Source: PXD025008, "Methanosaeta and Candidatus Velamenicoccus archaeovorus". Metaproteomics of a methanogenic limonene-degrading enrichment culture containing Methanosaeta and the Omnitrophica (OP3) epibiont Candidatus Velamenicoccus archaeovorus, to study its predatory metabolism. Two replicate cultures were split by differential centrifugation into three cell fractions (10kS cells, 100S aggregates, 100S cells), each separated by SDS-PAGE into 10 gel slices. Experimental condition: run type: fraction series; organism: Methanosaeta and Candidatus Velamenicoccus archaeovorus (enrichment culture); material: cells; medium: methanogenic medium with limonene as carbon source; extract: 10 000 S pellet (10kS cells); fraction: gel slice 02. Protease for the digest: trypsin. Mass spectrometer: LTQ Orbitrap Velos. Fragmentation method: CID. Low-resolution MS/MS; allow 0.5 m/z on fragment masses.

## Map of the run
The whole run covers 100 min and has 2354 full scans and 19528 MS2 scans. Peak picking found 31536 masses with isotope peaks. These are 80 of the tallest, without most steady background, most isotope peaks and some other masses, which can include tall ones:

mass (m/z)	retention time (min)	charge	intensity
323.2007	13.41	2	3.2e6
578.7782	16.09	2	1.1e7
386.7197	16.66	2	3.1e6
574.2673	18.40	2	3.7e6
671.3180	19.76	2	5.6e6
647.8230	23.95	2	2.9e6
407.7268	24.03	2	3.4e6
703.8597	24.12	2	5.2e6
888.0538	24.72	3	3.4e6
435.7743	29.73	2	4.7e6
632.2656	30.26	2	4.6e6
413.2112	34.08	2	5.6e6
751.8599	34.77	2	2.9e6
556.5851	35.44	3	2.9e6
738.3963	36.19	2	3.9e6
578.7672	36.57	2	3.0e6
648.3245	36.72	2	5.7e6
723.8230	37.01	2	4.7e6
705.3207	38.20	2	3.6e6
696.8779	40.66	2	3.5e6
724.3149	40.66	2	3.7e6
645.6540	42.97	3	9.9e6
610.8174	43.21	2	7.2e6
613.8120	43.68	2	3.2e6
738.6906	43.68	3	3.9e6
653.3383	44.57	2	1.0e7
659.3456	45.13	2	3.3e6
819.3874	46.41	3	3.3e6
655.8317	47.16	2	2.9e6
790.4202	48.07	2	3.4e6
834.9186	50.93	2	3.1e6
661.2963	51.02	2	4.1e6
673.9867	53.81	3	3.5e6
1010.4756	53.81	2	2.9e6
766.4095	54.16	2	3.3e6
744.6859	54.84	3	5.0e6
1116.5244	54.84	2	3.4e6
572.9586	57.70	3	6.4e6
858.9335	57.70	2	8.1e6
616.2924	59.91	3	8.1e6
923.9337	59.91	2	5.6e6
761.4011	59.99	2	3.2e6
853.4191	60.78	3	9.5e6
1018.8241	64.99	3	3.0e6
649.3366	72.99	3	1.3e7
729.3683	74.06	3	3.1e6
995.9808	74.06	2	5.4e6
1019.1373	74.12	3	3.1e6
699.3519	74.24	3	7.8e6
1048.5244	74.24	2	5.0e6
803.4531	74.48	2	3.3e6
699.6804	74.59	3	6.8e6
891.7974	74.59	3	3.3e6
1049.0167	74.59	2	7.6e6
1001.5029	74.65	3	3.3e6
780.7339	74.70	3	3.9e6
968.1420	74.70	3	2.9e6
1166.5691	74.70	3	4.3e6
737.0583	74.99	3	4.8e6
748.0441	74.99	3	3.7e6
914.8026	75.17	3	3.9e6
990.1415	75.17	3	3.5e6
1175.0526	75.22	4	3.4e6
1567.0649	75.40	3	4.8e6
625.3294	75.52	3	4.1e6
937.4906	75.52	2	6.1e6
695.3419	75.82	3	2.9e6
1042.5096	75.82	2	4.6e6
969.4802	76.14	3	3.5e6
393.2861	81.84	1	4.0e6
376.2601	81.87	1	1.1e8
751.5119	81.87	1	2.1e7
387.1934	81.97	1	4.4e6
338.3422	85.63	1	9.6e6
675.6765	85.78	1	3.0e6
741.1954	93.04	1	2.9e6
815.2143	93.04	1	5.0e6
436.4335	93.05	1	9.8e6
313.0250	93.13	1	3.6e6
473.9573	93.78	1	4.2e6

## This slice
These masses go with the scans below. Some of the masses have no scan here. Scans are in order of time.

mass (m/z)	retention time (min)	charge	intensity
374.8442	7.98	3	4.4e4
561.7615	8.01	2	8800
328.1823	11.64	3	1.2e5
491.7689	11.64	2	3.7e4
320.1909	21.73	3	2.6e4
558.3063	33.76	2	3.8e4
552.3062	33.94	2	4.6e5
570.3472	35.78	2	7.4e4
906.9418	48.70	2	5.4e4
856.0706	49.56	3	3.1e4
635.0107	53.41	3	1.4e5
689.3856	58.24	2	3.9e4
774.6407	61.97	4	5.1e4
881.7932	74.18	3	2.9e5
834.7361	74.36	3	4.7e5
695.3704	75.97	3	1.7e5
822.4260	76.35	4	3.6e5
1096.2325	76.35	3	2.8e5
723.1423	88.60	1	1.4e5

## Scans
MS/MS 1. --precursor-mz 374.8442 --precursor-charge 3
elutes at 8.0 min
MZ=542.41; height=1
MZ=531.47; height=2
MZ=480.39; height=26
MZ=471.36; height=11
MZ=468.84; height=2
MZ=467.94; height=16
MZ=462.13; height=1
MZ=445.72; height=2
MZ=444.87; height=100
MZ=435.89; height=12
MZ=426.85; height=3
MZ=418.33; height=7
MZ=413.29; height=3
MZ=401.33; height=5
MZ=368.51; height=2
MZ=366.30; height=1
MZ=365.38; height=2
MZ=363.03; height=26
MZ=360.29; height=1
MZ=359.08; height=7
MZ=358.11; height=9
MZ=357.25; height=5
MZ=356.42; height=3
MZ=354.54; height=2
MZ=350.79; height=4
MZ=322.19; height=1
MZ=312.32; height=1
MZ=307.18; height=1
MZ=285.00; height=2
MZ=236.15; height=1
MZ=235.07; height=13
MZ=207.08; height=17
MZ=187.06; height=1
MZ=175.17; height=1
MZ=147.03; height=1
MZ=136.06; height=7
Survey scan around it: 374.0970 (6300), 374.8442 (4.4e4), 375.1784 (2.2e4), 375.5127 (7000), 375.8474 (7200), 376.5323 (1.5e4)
What each peak is: 207.08 a2 or y3^2, 235.07 b2, 350.79 y6^2, 401.33 y7^2, 413.29 y3, 435.89 y8-H2O^2, 444.87 y8^2, 471.36 y9-H2O^2, 480.39 y9^2
Peptide call: YASTSAETHR
Assignment confidence: 99%

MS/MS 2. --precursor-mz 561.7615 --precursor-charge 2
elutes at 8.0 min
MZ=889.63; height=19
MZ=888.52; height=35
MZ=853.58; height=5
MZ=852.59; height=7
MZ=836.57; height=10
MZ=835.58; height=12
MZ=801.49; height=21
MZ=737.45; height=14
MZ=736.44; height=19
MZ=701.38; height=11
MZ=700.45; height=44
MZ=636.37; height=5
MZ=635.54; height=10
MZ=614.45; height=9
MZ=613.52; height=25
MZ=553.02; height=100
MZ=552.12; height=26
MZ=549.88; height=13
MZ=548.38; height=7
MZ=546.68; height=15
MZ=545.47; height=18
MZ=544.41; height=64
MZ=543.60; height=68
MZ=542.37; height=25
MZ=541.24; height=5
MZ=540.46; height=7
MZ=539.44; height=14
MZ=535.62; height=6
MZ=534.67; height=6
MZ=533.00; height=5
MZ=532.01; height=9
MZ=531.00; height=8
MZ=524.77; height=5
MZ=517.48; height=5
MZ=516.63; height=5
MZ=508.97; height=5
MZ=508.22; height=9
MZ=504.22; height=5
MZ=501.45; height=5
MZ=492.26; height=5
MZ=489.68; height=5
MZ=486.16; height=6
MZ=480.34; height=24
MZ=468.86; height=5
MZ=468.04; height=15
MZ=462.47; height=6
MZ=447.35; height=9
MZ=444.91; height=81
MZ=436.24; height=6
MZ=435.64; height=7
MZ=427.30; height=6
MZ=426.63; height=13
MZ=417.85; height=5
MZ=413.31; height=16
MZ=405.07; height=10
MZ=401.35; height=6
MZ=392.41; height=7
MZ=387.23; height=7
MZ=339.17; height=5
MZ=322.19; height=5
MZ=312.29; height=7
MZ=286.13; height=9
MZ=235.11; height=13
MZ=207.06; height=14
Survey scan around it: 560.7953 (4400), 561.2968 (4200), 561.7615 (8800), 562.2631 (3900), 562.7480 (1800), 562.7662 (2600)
Same neutral mass as scan 1, in a different charge state and at about the same time. The peaks in common include that scan's b2, y3, y7^2, y8^2 and y9^2.
What each peak is: 235.11 b2, 312.29 y2, 322.19 b3, 401.35 y7^2, 413.31 y3, 444.91 y8^2, 480.34 y9^2, 492.26 b5-H2O, 542.37 y4, 553.02 prec-H2O^2, 613.52 y5, 614.45 y5 isotope, 700.45 y6, 701.38 y6 isotope, 801.49 y7, 888.52 y8, 889.63 y8 isotope
Peptide call: YASTSAETHR
Assignment confidence: 99%

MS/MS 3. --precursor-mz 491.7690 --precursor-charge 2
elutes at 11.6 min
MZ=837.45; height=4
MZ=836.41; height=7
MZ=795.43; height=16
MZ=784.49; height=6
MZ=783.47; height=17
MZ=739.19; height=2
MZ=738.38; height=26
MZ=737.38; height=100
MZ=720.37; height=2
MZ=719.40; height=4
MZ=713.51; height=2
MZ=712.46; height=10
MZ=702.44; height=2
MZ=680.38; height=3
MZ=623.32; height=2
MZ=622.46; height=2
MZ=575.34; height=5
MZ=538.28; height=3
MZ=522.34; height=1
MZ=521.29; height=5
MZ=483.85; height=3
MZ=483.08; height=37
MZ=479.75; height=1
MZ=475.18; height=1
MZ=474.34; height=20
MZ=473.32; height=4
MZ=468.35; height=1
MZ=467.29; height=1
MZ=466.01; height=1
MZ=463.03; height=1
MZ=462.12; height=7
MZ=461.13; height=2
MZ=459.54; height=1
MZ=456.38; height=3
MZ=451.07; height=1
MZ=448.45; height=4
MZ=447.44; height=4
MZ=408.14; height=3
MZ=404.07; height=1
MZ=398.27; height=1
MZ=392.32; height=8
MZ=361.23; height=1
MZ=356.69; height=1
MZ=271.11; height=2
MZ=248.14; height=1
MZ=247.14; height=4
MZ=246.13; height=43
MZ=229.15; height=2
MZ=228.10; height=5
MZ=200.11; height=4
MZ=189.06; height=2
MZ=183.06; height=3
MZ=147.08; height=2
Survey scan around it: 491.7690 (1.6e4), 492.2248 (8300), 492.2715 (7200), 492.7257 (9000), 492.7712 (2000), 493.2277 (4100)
What each peak is: 147.08 y1, 183.06 b2-NH3, 200.11 b2, 228.10 y2-H2O, 246.13 y2, 361.23 y3, 392.32 y7^2, 408.14 b4, 456.38 y8^2, 462.12 y4, 463.03 y4 isotope, 483.08 prec-H2O^2, 521.29 b5, 522.34 b5 isotope, 575.34 y5, 712.46 y6, 713.51 y6 isotope, 719.40 b7-H2O, 737.38 b7, 738.38 b7 isotope, 783.47 y7, 784.49 y7 isotope, 836.41 b8, 837.45 b8 isotope
Peptide call: AQAHLTDVK
Assignment confidence: 99%

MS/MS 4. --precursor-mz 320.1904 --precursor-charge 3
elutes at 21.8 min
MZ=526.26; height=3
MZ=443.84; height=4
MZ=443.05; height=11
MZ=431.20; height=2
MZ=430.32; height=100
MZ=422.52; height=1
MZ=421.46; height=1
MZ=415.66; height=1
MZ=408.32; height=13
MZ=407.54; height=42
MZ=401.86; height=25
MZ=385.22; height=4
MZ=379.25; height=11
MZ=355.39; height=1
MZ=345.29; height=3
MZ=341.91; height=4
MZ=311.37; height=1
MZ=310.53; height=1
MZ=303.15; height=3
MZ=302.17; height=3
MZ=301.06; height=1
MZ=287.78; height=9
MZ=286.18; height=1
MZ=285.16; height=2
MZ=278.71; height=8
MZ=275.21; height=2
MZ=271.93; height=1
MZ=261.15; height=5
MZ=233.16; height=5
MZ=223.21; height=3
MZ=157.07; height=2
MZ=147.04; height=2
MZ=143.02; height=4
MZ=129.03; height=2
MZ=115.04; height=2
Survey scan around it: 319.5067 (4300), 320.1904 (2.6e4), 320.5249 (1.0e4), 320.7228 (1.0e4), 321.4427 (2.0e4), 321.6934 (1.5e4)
What each peak is: 157.07 b2, 223.21 y4^2, 278.71 y5-H2O^2, 287.78 y5^2, 345.29 y6^2, 385.22 b4, 401.86 y7^2, 430.32 y8^2
Peptide call: VGLDEGLKK
Assignment confidence: 99%

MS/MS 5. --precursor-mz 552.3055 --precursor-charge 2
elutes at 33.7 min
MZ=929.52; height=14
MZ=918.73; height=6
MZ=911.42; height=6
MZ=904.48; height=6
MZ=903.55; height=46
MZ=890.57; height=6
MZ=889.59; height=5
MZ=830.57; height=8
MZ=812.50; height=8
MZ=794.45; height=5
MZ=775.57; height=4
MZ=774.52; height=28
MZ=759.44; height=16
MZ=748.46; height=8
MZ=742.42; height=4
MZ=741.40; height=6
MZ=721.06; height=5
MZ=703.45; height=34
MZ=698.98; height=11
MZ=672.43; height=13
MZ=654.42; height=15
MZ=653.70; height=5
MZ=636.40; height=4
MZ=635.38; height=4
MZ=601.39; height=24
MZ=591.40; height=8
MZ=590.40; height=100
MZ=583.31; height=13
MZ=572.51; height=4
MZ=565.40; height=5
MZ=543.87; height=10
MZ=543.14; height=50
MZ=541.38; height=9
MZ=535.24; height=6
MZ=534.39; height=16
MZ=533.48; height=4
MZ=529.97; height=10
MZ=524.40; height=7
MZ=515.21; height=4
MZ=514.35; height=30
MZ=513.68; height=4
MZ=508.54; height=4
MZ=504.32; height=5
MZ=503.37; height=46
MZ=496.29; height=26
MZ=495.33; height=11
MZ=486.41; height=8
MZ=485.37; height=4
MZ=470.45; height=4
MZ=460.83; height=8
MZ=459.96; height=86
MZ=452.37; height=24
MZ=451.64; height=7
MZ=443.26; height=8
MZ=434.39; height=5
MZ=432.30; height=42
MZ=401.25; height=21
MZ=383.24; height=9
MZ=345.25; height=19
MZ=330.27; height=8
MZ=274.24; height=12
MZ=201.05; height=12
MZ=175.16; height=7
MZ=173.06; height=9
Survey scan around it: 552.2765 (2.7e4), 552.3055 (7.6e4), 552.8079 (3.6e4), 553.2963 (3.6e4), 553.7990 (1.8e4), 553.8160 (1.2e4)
What each peak is: 173.06 a2, 175.16 y1, 201.05 b2, 274.24 y2, 330.27 b3, 345.25 y3, 383.24 b4-H2O, 401.25 b4, 432.30 y4, 443.26 y9-H2O^2, 452.37 y9^2, 485.37 y5-H2O, 496.29 b5-H2O, 503.37 y5, 504.32 y5 isotope, 514.35 b5, 515.21 b5 isotope, 543.14 prec-H2O^2, 583.31 b6-H2O, 590.40 y6, 591.40 y6 isotope, 601.39 b6, 654.42 b7-H2O, 672.43 b7, 703.45 y7, 741.40 b8-H2O, 742.42 b8-H2O isotope, 759.44 b8, 774.52 y8, 775.57 y8 isotope, 812.50 b9-H2O, 830.57 b9, 903.55 y9, 904.48 y9 isotope, 929.52 b10
Peptide call: SIEALSASAVR
Assignment confidence: 99%

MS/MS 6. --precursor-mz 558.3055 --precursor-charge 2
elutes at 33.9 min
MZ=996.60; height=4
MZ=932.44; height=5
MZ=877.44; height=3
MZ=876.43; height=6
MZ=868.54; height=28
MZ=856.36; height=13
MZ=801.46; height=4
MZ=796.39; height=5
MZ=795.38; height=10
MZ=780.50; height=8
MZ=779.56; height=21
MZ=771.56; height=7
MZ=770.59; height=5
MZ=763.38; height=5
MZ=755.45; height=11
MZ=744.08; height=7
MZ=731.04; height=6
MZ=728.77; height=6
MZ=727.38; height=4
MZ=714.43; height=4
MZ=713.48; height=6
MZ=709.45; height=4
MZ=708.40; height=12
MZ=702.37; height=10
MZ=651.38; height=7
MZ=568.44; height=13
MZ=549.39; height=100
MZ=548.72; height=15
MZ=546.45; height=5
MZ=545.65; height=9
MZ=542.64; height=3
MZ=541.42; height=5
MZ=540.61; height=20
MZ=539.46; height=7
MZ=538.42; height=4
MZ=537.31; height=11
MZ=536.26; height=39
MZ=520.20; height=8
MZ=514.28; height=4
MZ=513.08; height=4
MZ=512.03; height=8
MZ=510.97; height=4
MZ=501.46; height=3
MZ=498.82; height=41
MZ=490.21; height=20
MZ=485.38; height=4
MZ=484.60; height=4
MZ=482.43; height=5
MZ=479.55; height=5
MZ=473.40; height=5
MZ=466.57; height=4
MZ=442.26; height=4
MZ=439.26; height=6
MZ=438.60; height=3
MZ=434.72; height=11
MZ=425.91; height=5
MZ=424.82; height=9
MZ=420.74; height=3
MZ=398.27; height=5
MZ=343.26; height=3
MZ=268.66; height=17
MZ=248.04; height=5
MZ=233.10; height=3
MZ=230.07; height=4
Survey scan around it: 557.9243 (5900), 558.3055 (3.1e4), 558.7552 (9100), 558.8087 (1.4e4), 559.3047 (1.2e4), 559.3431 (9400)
What each peak is: -
Peptide call: none found

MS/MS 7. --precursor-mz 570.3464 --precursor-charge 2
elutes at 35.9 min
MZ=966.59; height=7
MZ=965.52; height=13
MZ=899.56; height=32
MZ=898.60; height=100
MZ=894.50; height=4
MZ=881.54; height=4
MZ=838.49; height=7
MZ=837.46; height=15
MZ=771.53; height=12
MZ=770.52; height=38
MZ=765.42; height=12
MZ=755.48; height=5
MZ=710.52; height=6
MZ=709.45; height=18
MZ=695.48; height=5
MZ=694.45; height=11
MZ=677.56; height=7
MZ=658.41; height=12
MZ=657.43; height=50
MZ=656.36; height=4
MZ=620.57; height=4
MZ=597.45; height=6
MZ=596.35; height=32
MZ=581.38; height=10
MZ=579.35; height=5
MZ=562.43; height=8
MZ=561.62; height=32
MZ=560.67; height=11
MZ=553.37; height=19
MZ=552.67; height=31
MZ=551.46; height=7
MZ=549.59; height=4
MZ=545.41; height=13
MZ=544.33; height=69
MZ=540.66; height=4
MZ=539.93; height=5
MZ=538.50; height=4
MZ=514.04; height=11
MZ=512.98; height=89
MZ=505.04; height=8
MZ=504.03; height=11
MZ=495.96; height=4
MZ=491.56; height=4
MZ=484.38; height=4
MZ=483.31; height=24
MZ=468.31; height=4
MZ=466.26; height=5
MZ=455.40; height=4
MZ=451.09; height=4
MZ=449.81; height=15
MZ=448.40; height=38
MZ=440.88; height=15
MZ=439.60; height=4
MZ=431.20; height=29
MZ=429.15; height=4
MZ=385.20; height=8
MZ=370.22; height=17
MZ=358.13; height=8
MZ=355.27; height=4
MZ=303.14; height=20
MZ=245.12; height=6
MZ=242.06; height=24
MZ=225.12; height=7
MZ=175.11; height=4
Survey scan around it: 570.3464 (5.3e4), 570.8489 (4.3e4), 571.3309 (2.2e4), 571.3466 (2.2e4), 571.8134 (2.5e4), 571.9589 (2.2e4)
What each peak is: 175.11 y1, 225.12 b2-NH3, 242.06 b2, 303.14 y3, 370.22 b3, 431.20 y4, 449.81 y8^2, 455.40 a4, 466.26 b4-NH3, 483.31 b4, 484.38 b4 isotope, 544.33 y5, 545.41 y5 isotope, 561.62 prec-H2O^2, 579.35 b5-NH3, 596.35 b5, 597.45 b5 isotope, 657.43 y6, 658.41 y6 isotope, 709.45 b6, 710.52 b6 isotope, 770.52 y7, 771.53 y7 isotope, 837.46 b7, 838.49 b7 isotope, 881.54 y8-NH3, 894.50 b8, 898.60 y8, 899.56 y8 isotope, 965.52 b9, 966.59 b9 isotope
Peptide call: LQQLIIQGAR
Assignment confidence: 99%

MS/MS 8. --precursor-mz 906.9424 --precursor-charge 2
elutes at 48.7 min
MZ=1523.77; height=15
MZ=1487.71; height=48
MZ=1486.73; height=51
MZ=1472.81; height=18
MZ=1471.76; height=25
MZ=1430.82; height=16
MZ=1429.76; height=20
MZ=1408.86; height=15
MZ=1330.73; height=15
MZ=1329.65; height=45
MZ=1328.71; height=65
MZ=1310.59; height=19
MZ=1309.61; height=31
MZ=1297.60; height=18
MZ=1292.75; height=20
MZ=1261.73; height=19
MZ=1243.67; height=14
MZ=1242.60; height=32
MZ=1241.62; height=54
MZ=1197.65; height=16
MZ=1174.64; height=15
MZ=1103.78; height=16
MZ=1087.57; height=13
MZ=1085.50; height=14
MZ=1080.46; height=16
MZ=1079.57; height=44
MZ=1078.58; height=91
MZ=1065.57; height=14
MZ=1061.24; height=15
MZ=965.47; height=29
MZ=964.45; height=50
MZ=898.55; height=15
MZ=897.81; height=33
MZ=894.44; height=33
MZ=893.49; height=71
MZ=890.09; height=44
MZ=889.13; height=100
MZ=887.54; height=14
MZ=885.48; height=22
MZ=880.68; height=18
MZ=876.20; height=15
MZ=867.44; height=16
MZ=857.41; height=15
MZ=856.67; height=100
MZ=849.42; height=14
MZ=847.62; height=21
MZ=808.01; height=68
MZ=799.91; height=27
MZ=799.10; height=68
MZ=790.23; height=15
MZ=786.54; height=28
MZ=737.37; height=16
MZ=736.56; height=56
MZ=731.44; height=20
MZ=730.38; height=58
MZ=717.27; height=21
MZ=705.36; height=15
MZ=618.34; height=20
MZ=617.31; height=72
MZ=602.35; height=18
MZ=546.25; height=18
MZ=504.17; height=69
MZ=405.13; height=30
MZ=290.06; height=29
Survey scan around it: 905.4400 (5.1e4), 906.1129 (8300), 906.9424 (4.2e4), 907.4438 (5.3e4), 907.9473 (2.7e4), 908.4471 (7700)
What each peak is: 290.06 y2, 405.13 y3, 504.17 y4, 617.31 y5, 618.34 y5 isotope, 717.27 b7-H2O, 730.38 y6, 731.44 y6 isotope, 808.01 y14^2, 849.42 b8, 856.67 y15^2, 893.49 y7, 894.44 y7 isotope, 897.81 prec-H2O^2, 964.45 y8, 965.47 y8 isotope, 1078.58 y9, 1079.57 y9 isotope, 1241.62 y10, 1242.60 y10 isotope, 1309.61 b12, 1328.71 y11, 1329.65 y11 isotope, 1429.76 y12, 1430.82 y12 isotope, 1486.73 y13, 1487.71 y13 isotope, 1523.77 b14
Peptide call: TPQGTSYNAYLIVDDR
Assignment confidence: 99%

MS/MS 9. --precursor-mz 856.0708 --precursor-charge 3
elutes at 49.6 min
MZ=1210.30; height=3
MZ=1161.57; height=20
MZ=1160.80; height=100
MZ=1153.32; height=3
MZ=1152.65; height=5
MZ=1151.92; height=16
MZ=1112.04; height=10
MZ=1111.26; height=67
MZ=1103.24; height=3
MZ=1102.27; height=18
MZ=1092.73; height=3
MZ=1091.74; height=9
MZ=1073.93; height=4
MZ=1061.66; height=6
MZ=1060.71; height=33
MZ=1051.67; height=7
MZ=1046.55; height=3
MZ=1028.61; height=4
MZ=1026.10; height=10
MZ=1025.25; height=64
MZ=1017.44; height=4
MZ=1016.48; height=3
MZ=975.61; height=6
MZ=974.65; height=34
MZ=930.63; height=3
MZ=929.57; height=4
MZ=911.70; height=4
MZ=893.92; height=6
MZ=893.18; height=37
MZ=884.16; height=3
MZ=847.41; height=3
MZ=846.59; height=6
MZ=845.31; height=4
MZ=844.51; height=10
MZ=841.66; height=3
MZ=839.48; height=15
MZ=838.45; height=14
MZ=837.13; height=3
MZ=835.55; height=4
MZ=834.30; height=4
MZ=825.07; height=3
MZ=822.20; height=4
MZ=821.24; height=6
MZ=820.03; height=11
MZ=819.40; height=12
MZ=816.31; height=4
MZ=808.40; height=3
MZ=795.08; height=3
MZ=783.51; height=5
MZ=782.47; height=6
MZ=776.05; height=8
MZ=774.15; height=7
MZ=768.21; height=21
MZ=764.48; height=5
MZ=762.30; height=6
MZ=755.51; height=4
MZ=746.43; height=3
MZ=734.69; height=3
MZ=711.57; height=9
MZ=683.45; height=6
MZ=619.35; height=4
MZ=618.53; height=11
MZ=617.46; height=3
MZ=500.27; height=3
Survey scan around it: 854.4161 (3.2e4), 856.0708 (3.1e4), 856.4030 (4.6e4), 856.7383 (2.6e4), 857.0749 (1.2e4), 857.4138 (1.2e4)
What each peak is: 500.27 b5-H2O, 618.53 y10^2, 711.57 y12^2, 776.05 y13^2, 782.47 b7, 819.40 y14^2, 893.18 y15^2, 929.57 b8, 930.63 b8 isotope, 974.65 y16^2, 1016.48 b9, 1025.25 y17^2, 1046.55 y8-H2O, 1060.71 y18^2, 1102.27 y19-H2O^2, 1111.26 y19^2, 1160.80 y20^2, 1210.30 y21^2
Peptide call: FVVTATYFSEGEGNYRDVNQNR
Assignment confidence: 99%

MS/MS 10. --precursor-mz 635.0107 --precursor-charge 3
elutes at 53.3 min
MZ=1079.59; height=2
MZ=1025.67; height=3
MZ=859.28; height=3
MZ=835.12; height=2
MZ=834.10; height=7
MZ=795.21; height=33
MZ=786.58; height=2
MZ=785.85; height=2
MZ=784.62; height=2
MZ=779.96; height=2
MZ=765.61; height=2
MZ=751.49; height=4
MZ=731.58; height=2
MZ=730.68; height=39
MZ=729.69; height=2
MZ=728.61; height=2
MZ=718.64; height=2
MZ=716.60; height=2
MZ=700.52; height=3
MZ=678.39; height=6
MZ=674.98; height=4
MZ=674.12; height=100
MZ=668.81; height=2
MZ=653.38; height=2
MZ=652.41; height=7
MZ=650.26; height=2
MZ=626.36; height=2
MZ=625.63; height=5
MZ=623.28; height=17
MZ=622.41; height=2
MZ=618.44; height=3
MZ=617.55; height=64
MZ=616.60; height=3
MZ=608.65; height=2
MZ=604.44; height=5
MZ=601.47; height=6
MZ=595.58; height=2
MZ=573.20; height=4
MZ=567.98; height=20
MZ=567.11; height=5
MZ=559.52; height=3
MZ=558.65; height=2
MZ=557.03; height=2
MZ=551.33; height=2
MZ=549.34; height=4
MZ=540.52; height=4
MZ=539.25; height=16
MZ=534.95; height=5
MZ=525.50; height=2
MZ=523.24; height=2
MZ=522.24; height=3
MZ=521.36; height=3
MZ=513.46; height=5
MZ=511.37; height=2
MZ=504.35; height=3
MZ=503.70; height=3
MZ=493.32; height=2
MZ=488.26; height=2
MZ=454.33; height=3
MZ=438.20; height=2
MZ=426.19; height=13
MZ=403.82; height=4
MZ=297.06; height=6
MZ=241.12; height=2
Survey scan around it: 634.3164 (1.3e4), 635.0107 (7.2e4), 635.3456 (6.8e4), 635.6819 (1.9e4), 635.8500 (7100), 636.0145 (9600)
What each peak is: 426.19 b4-H2O, 454.33 y8^2, 503.70 y9^2, 539.25 b5-H2O, 567.98 y10^2, 617.55 y11^2, 652.41 b6-H2O, 653.38 b6-H2O isotope, 674.12 y12^2, 678.39 y6, 730.68 y13^2, 751.49 b7-H2O, 795.21 y14^2
Peptide call: EGQELLVQVTKEPFGTK
Assignment confidence: 99%

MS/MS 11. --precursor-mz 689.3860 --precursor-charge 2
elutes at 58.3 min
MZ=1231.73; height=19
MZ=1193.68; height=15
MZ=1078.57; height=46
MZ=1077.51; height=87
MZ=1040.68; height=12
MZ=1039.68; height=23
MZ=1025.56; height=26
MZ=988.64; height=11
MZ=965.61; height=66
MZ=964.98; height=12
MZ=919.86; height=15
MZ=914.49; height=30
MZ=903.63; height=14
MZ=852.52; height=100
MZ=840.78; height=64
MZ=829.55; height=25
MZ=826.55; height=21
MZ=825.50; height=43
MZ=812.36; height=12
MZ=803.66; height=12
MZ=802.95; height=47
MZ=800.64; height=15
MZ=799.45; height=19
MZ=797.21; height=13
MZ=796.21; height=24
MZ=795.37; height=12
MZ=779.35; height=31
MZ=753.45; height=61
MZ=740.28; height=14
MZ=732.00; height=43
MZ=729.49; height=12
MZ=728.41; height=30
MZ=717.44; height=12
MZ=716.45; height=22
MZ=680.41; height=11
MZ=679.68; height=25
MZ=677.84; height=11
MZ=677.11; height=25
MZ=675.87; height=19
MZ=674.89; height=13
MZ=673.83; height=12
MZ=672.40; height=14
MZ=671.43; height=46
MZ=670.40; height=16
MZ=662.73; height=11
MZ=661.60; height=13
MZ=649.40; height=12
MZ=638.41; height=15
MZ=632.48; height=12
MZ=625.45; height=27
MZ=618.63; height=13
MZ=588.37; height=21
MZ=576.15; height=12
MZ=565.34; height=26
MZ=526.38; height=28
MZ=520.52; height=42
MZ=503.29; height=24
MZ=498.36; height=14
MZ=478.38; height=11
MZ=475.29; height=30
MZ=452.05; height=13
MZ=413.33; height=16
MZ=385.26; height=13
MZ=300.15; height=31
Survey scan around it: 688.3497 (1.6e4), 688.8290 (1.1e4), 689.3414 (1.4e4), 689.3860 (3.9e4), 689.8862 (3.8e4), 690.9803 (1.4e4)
What each peak is: 300.15 b3, 385.26 a4, 413.33 b4, 475.29 y5, 498.36 a5, 526.38 b5, 625.45 b6, 638.41 y6, 680.41 prec-H2O^2, 753.45 y7, 852.52 y8, 903.63 b8, 965.61 y9, 1193.68 y11, 1231.73 b12
Peptide call: LADILVDYSAAVK
Assignment confidence: 99%

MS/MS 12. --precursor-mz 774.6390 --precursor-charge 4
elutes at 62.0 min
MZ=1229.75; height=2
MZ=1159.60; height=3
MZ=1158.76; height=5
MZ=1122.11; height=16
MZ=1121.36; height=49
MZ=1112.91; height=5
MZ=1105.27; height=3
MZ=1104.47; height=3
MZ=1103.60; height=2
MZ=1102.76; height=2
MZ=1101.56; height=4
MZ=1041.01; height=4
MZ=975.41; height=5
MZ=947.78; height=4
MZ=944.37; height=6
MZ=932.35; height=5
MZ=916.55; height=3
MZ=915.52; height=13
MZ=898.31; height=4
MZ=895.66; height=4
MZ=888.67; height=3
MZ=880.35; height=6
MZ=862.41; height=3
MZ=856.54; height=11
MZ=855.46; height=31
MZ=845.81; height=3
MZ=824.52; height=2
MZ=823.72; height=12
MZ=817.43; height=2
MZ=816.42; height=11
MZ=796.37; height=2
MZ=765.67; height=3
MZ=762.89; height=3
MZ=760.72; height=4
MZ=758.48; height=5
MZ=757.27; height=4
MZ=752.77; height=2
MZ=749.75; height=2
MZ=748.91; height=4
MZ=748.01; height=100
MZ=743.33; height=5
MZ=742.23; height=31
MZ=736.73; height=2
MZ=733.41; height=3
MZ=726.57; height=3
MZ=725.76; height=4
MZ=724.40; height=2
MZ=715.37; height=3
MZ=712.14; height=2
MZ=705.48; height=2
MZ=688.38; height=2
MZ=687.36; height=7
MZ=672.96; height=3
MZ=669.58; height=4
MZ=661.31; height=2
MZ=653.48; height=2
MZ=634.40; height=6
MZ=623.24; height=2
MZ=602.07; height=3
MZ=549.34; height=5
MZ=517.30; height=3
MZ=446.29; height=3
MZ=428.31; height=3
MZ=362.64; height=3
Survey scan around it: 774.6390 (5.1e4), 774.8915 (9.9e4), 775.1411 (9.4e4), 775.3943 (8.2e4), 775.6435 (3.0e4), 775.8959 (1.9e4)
What each peak is: 661.31 y5, 742.23 b7, 743.33 b7 isotope, 748.01 y19^3, 823.72 y14^2, 855.46 b8, 856.54 b8 isotope, 1121.36 y19^2
Peptide call: HLGDFTAIPEQQISEQVKGELNQETQR
Assignment confidence: 90%

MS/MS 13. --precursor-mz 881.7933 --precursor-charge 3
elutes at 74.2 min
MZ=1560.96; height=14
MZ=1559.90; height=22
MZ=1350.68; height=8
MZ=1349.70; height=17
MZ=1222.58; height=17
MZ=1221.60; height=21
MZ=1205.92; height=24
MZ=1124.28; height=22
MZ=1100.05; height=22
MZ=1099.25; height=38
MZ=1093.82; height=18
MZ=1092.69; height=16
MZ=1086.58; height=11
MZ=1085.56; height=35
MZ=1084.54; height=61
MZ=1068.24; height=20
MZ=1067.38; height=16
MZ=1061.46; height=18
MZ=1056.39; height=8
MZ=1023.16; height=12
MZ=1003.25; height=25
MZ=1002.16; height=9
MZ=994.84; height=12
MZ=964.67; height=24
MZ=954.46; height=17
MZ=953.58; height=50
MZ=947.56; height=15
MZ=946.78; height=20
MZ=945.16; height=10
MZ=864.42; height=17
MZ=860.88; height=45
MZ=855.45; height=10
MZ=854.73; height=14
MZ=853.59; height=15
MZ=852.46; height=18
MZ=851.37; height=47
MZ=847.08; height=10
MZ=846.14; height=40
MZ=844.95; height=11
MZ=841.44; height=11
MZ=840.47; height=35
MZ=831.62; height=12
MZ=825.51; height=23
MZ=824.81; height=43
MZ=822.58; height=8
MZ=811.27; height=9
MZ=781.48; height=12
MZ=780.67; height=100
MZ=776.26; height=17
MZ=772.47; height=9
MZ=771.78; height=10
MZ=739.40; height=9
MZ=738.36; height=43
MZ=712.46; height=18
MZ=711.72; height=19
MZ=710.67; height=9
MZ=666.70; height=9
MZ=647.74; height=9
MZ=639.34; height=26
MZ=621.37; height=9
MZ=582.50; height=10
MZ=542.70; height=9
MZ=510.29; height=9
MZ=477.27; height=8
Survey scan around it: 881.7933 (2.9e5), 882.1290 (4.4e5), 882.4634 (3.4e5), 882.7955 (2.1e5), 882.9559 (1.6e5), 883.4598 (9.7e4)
What each peak is: 477.27 b8^2, 510.29 y4, 542.70 b9^2, 621.37 y5-H2O, 639.34 y5, 647.74 b11^2, 738.36 y6, 739.40 y6 isotope, 776.26 b13^2, 780.67 y13^2, 825.51 b7, 831.62 b14-H2O^2, 840.47 b14^2, 846.14 y14^2, 851.37 y7, 852.46 y7 isotope, 953.58 b8 or b16^2, 964.67 y8, 1003.25 b17^2, 1056.39 a9, 1067.38 b18^2 or b9-NH3, 1084.54 b9, 1085.56 b9 isotope, 1092.69 y9, 1124.28 b19^2, 1205.92 b20^2, 1221.60 y10, 1222.58 y10 isotope, 1349.70 y11, 1350.68 y11 isotope, 1559.90 y13, 1560.96 y13 isotope
Peptide call: LPDRDDIQMPIQEQLIVELYSK
Assignment confidence: 99%

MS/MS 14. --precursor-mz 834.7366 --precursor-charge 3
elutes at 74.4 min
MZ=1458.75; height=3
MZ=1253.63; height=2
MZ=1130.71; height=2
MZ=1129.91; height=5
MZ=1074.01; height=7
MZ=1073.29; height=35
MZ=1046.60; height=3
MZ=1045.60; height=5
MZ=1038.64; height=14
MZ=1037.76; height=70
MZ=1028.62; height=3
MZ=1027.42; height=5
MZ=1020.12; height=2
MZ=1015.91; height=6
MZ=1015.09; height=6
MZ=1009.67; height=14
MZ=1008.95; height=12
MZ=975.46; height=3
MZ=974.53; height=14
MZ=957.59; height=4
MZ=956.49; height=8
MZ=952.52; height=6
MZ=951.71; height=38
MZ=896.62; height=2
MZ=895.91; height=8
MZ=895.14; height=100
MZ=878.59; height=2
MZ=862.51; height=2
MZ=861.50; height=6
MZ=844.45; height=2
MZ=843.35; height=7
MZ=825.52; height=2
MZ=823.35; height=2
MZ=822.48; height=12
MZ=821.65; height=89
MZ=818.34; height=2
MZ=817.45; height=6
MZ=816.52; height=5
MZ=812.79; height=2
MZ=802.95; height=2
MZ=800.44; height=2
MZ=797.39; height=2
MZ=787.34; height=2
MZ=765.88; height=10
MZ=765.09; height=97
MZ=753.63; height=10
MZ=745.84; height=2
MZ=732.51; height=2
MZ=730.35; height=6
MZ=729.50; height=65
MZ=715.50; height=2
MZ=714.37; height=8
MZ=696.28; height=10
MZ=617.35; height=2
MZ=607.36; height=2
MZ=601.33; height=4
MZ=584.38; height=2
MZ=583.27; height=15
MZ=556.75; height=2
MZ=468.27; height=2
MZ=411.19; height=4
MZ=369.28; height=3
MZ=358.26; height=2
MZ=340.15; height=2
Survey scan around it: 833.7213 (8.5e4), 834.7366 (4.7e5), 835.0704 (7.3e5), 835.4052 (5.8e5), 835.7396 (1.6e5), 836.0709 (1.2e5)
What each peak is: 358.26 b3, 369.28 y3, 411.19 b4-H2O, 468.27 b5-H2O, 583.27 b6-H2O, 584.38 b6-H2O isotope, 601.33 b6, 696.28 b7-H2O or b13^2, 714.37 b7, 715.50 b7 isotope, 729.50 y12^2, 753.63 y20^3, 765.09 y13^2, 821.65 y14^2, 843.35 b8-H2O, 844.45 b8-H2O isotope, 861.50 b8, 862.51 b8 isotope, 895.14 y15^2, 951.71 y16^2, 956.49 b9-H2O, 957.59 b9-H2O isotope, 974.53 b9, 975.46 b9 isotope, 1008.95 y17^2, 1027.42 b10-H2O, 1037.76 y18^2, 1045.60 b10, 1046.60 b10 isotope, 1073.29 y19^2, 1129.91 y20^2
Peptide call: EDLAGDLFLAPFTAENHYEPPR
Assignment confidence: 99%

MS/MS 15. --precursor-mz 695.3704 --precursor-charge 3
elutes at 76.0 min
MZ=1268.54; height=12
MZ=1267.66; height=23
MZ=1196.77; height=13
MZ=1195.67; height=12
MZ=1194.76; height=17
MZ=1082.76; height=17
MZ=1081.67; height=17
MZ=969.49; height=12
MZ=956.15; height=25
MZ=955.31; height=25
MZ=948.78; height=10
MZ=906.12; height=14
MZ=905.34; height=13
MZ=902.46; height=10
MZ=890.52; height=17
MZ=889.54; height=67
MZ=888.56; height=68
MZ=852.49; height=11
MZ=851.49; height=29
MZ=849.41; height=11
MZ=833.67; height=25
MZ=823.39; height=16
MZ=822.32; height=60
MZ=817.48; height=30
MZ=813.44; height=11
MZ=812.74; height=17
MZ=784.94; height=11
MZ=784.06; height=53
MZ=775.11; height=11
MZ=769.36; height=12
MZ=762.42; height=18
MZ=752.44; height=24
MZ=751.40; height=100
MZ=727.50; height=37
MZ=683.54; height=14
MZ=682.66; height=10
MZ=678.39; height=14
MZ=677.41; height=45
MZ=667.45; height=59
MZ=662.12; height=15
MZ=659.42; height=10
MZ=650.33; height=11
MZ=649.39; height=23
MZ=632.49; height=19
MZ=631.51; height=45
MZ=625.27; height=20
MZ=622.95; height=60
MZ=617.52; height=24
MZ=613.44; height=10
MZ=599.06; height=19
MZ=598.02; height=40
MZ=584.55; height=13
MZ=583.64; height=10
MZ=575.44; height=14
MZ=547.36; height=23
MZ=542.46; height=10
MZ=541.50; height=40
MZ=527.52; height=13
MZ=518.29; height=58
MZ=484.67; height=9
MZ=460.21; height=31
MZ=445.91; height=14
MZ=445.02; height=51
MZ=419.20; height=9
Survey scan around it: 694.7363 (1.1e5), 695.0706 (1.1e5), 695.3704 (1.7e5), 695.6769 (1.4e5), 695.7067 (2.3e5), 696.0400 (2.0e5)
What each peak is: 460.21 y4, 518.29 b5-H2O, 547.36 y5, 575.44 b12^2, 622.95 b13-H2O^2, 649.39 b6, 650.33 b6 isotope, 662.12 y14^2, 667.45 b14^2, 751.40 y7, 752.44 y7 isotope, 762.42 b7, 769.36 b16^2, 775.11 y16^2, 822.32 y8, 823.39 y8 isotope, 849.41 b8, 906.12 b19^2, 948.78 y19^2
Peptide call: TSYLAILSAAASLAGFSDAVR
Assignment confidence: 90%

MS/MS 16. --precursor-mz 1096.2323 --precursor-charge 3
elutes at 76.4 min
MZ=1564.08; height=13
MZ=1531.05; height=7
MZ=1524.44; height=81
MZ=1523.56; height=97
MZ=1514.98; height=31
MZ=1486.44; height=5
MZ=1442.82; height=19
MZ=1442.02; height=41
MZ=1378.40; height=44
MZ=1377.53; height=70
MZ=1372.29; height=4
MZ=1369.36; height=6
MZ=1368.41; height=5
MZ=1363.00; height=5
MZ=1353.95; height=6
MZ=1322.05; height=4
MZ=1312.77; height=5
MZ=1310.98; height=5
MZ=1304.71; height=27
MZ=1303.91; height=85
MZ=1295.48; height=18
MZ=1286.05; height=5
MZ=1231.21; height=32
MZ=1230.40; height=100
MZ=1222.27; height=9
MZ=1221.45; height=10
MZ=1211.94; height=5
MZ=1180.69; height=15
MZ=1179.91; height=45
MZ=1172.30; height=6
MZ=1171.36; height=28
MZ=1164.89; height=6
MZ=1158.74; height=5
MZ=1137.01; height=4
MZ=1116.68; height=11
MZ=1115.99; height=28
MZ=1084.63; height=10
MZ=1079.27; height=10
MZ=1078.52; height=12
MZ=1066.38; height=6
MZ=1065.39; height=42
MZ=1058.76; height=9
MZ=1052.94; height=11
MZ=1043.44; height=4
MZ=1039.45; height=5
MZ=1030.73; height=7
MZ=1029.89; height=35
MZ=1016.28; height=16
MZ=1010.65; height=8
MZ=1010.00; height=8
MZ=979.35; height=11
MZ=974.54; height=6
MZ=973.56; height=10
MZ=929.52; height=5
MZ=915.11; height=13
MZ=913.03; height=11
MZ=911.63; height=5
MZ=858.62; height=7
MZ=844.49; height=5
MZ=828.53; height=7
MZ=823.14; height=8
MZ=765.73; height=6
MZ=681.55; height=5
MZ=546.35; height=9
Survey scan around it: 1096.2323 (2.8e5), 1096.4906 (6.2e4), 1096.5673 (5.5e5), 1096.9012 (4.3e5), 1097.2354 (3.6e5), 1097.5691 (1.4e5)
What each peak is: 546.35 y6, 765.73 y15^2, 823.14 y16^2, 828.53 b6, 844.49 y9, 858.62 y17^2, 915.11 y18^2, 929.52 b7, 973.56 y10, 974.54 y10 isotope, 979.35 y19^2, 1016.28 y28^3, 1029.89 y20^2, 1039.45 b8-H2O, 1058.76 y29^3, 1065.39 y21^2, 1115.99 y22^2, 1158.74 b9, 1179.91 y23^2, 1230.40 y24^2, 1286.05 b22^2, 1303.91 y25^2, 1368.41 y26-H2O^2, 1377.53 y26^2, 1442.02 y27^2, 1523.56 y28^2
Peptide call: LQYEFFTQTATQLADSVEKIEQAVGTGLAK
Assignment confidence: 99%

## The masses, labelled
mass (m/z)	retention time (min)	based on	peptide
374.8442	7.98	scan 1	YASTSAETHR
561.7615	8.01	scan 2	YASTSAETHR
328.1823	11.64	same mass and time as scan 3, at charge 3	AQAHLTDVK
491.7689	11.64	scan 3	AQAHLTDVK
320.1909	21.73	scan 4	VGLDEGLKK
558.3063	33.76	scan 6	no label
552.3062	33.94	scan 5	SIEALSASAVR
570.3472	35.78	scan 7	LQQLIIQGAR
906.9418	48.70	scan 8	TPQGTSYNAYLIVDDR
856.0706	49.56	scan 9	FVVTATYFSEGEGNYRDVNQNR
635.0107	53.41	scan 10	EGQELLVQVTKEPFGTK
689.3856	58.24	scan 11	LADILVDYSAAVK
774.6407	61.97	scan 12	HLGDFTAIPEQQISEQVKGELNQETQR
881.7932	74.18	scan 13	LPDRDDIQMPIQEQLIVELYSK
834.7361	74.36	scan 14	EDLAGDLFLAPFTAENHYEPPR
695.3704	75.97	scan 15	TSYLAILSAAASLAGFSDAVR
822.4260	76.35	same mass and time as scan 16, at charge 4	LQYEFFTQTATQLADSVEKIEQAVGTGLAK
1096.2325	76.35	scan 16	LQYEFFTQTATQLADSVEKIEQAVGTGLAK
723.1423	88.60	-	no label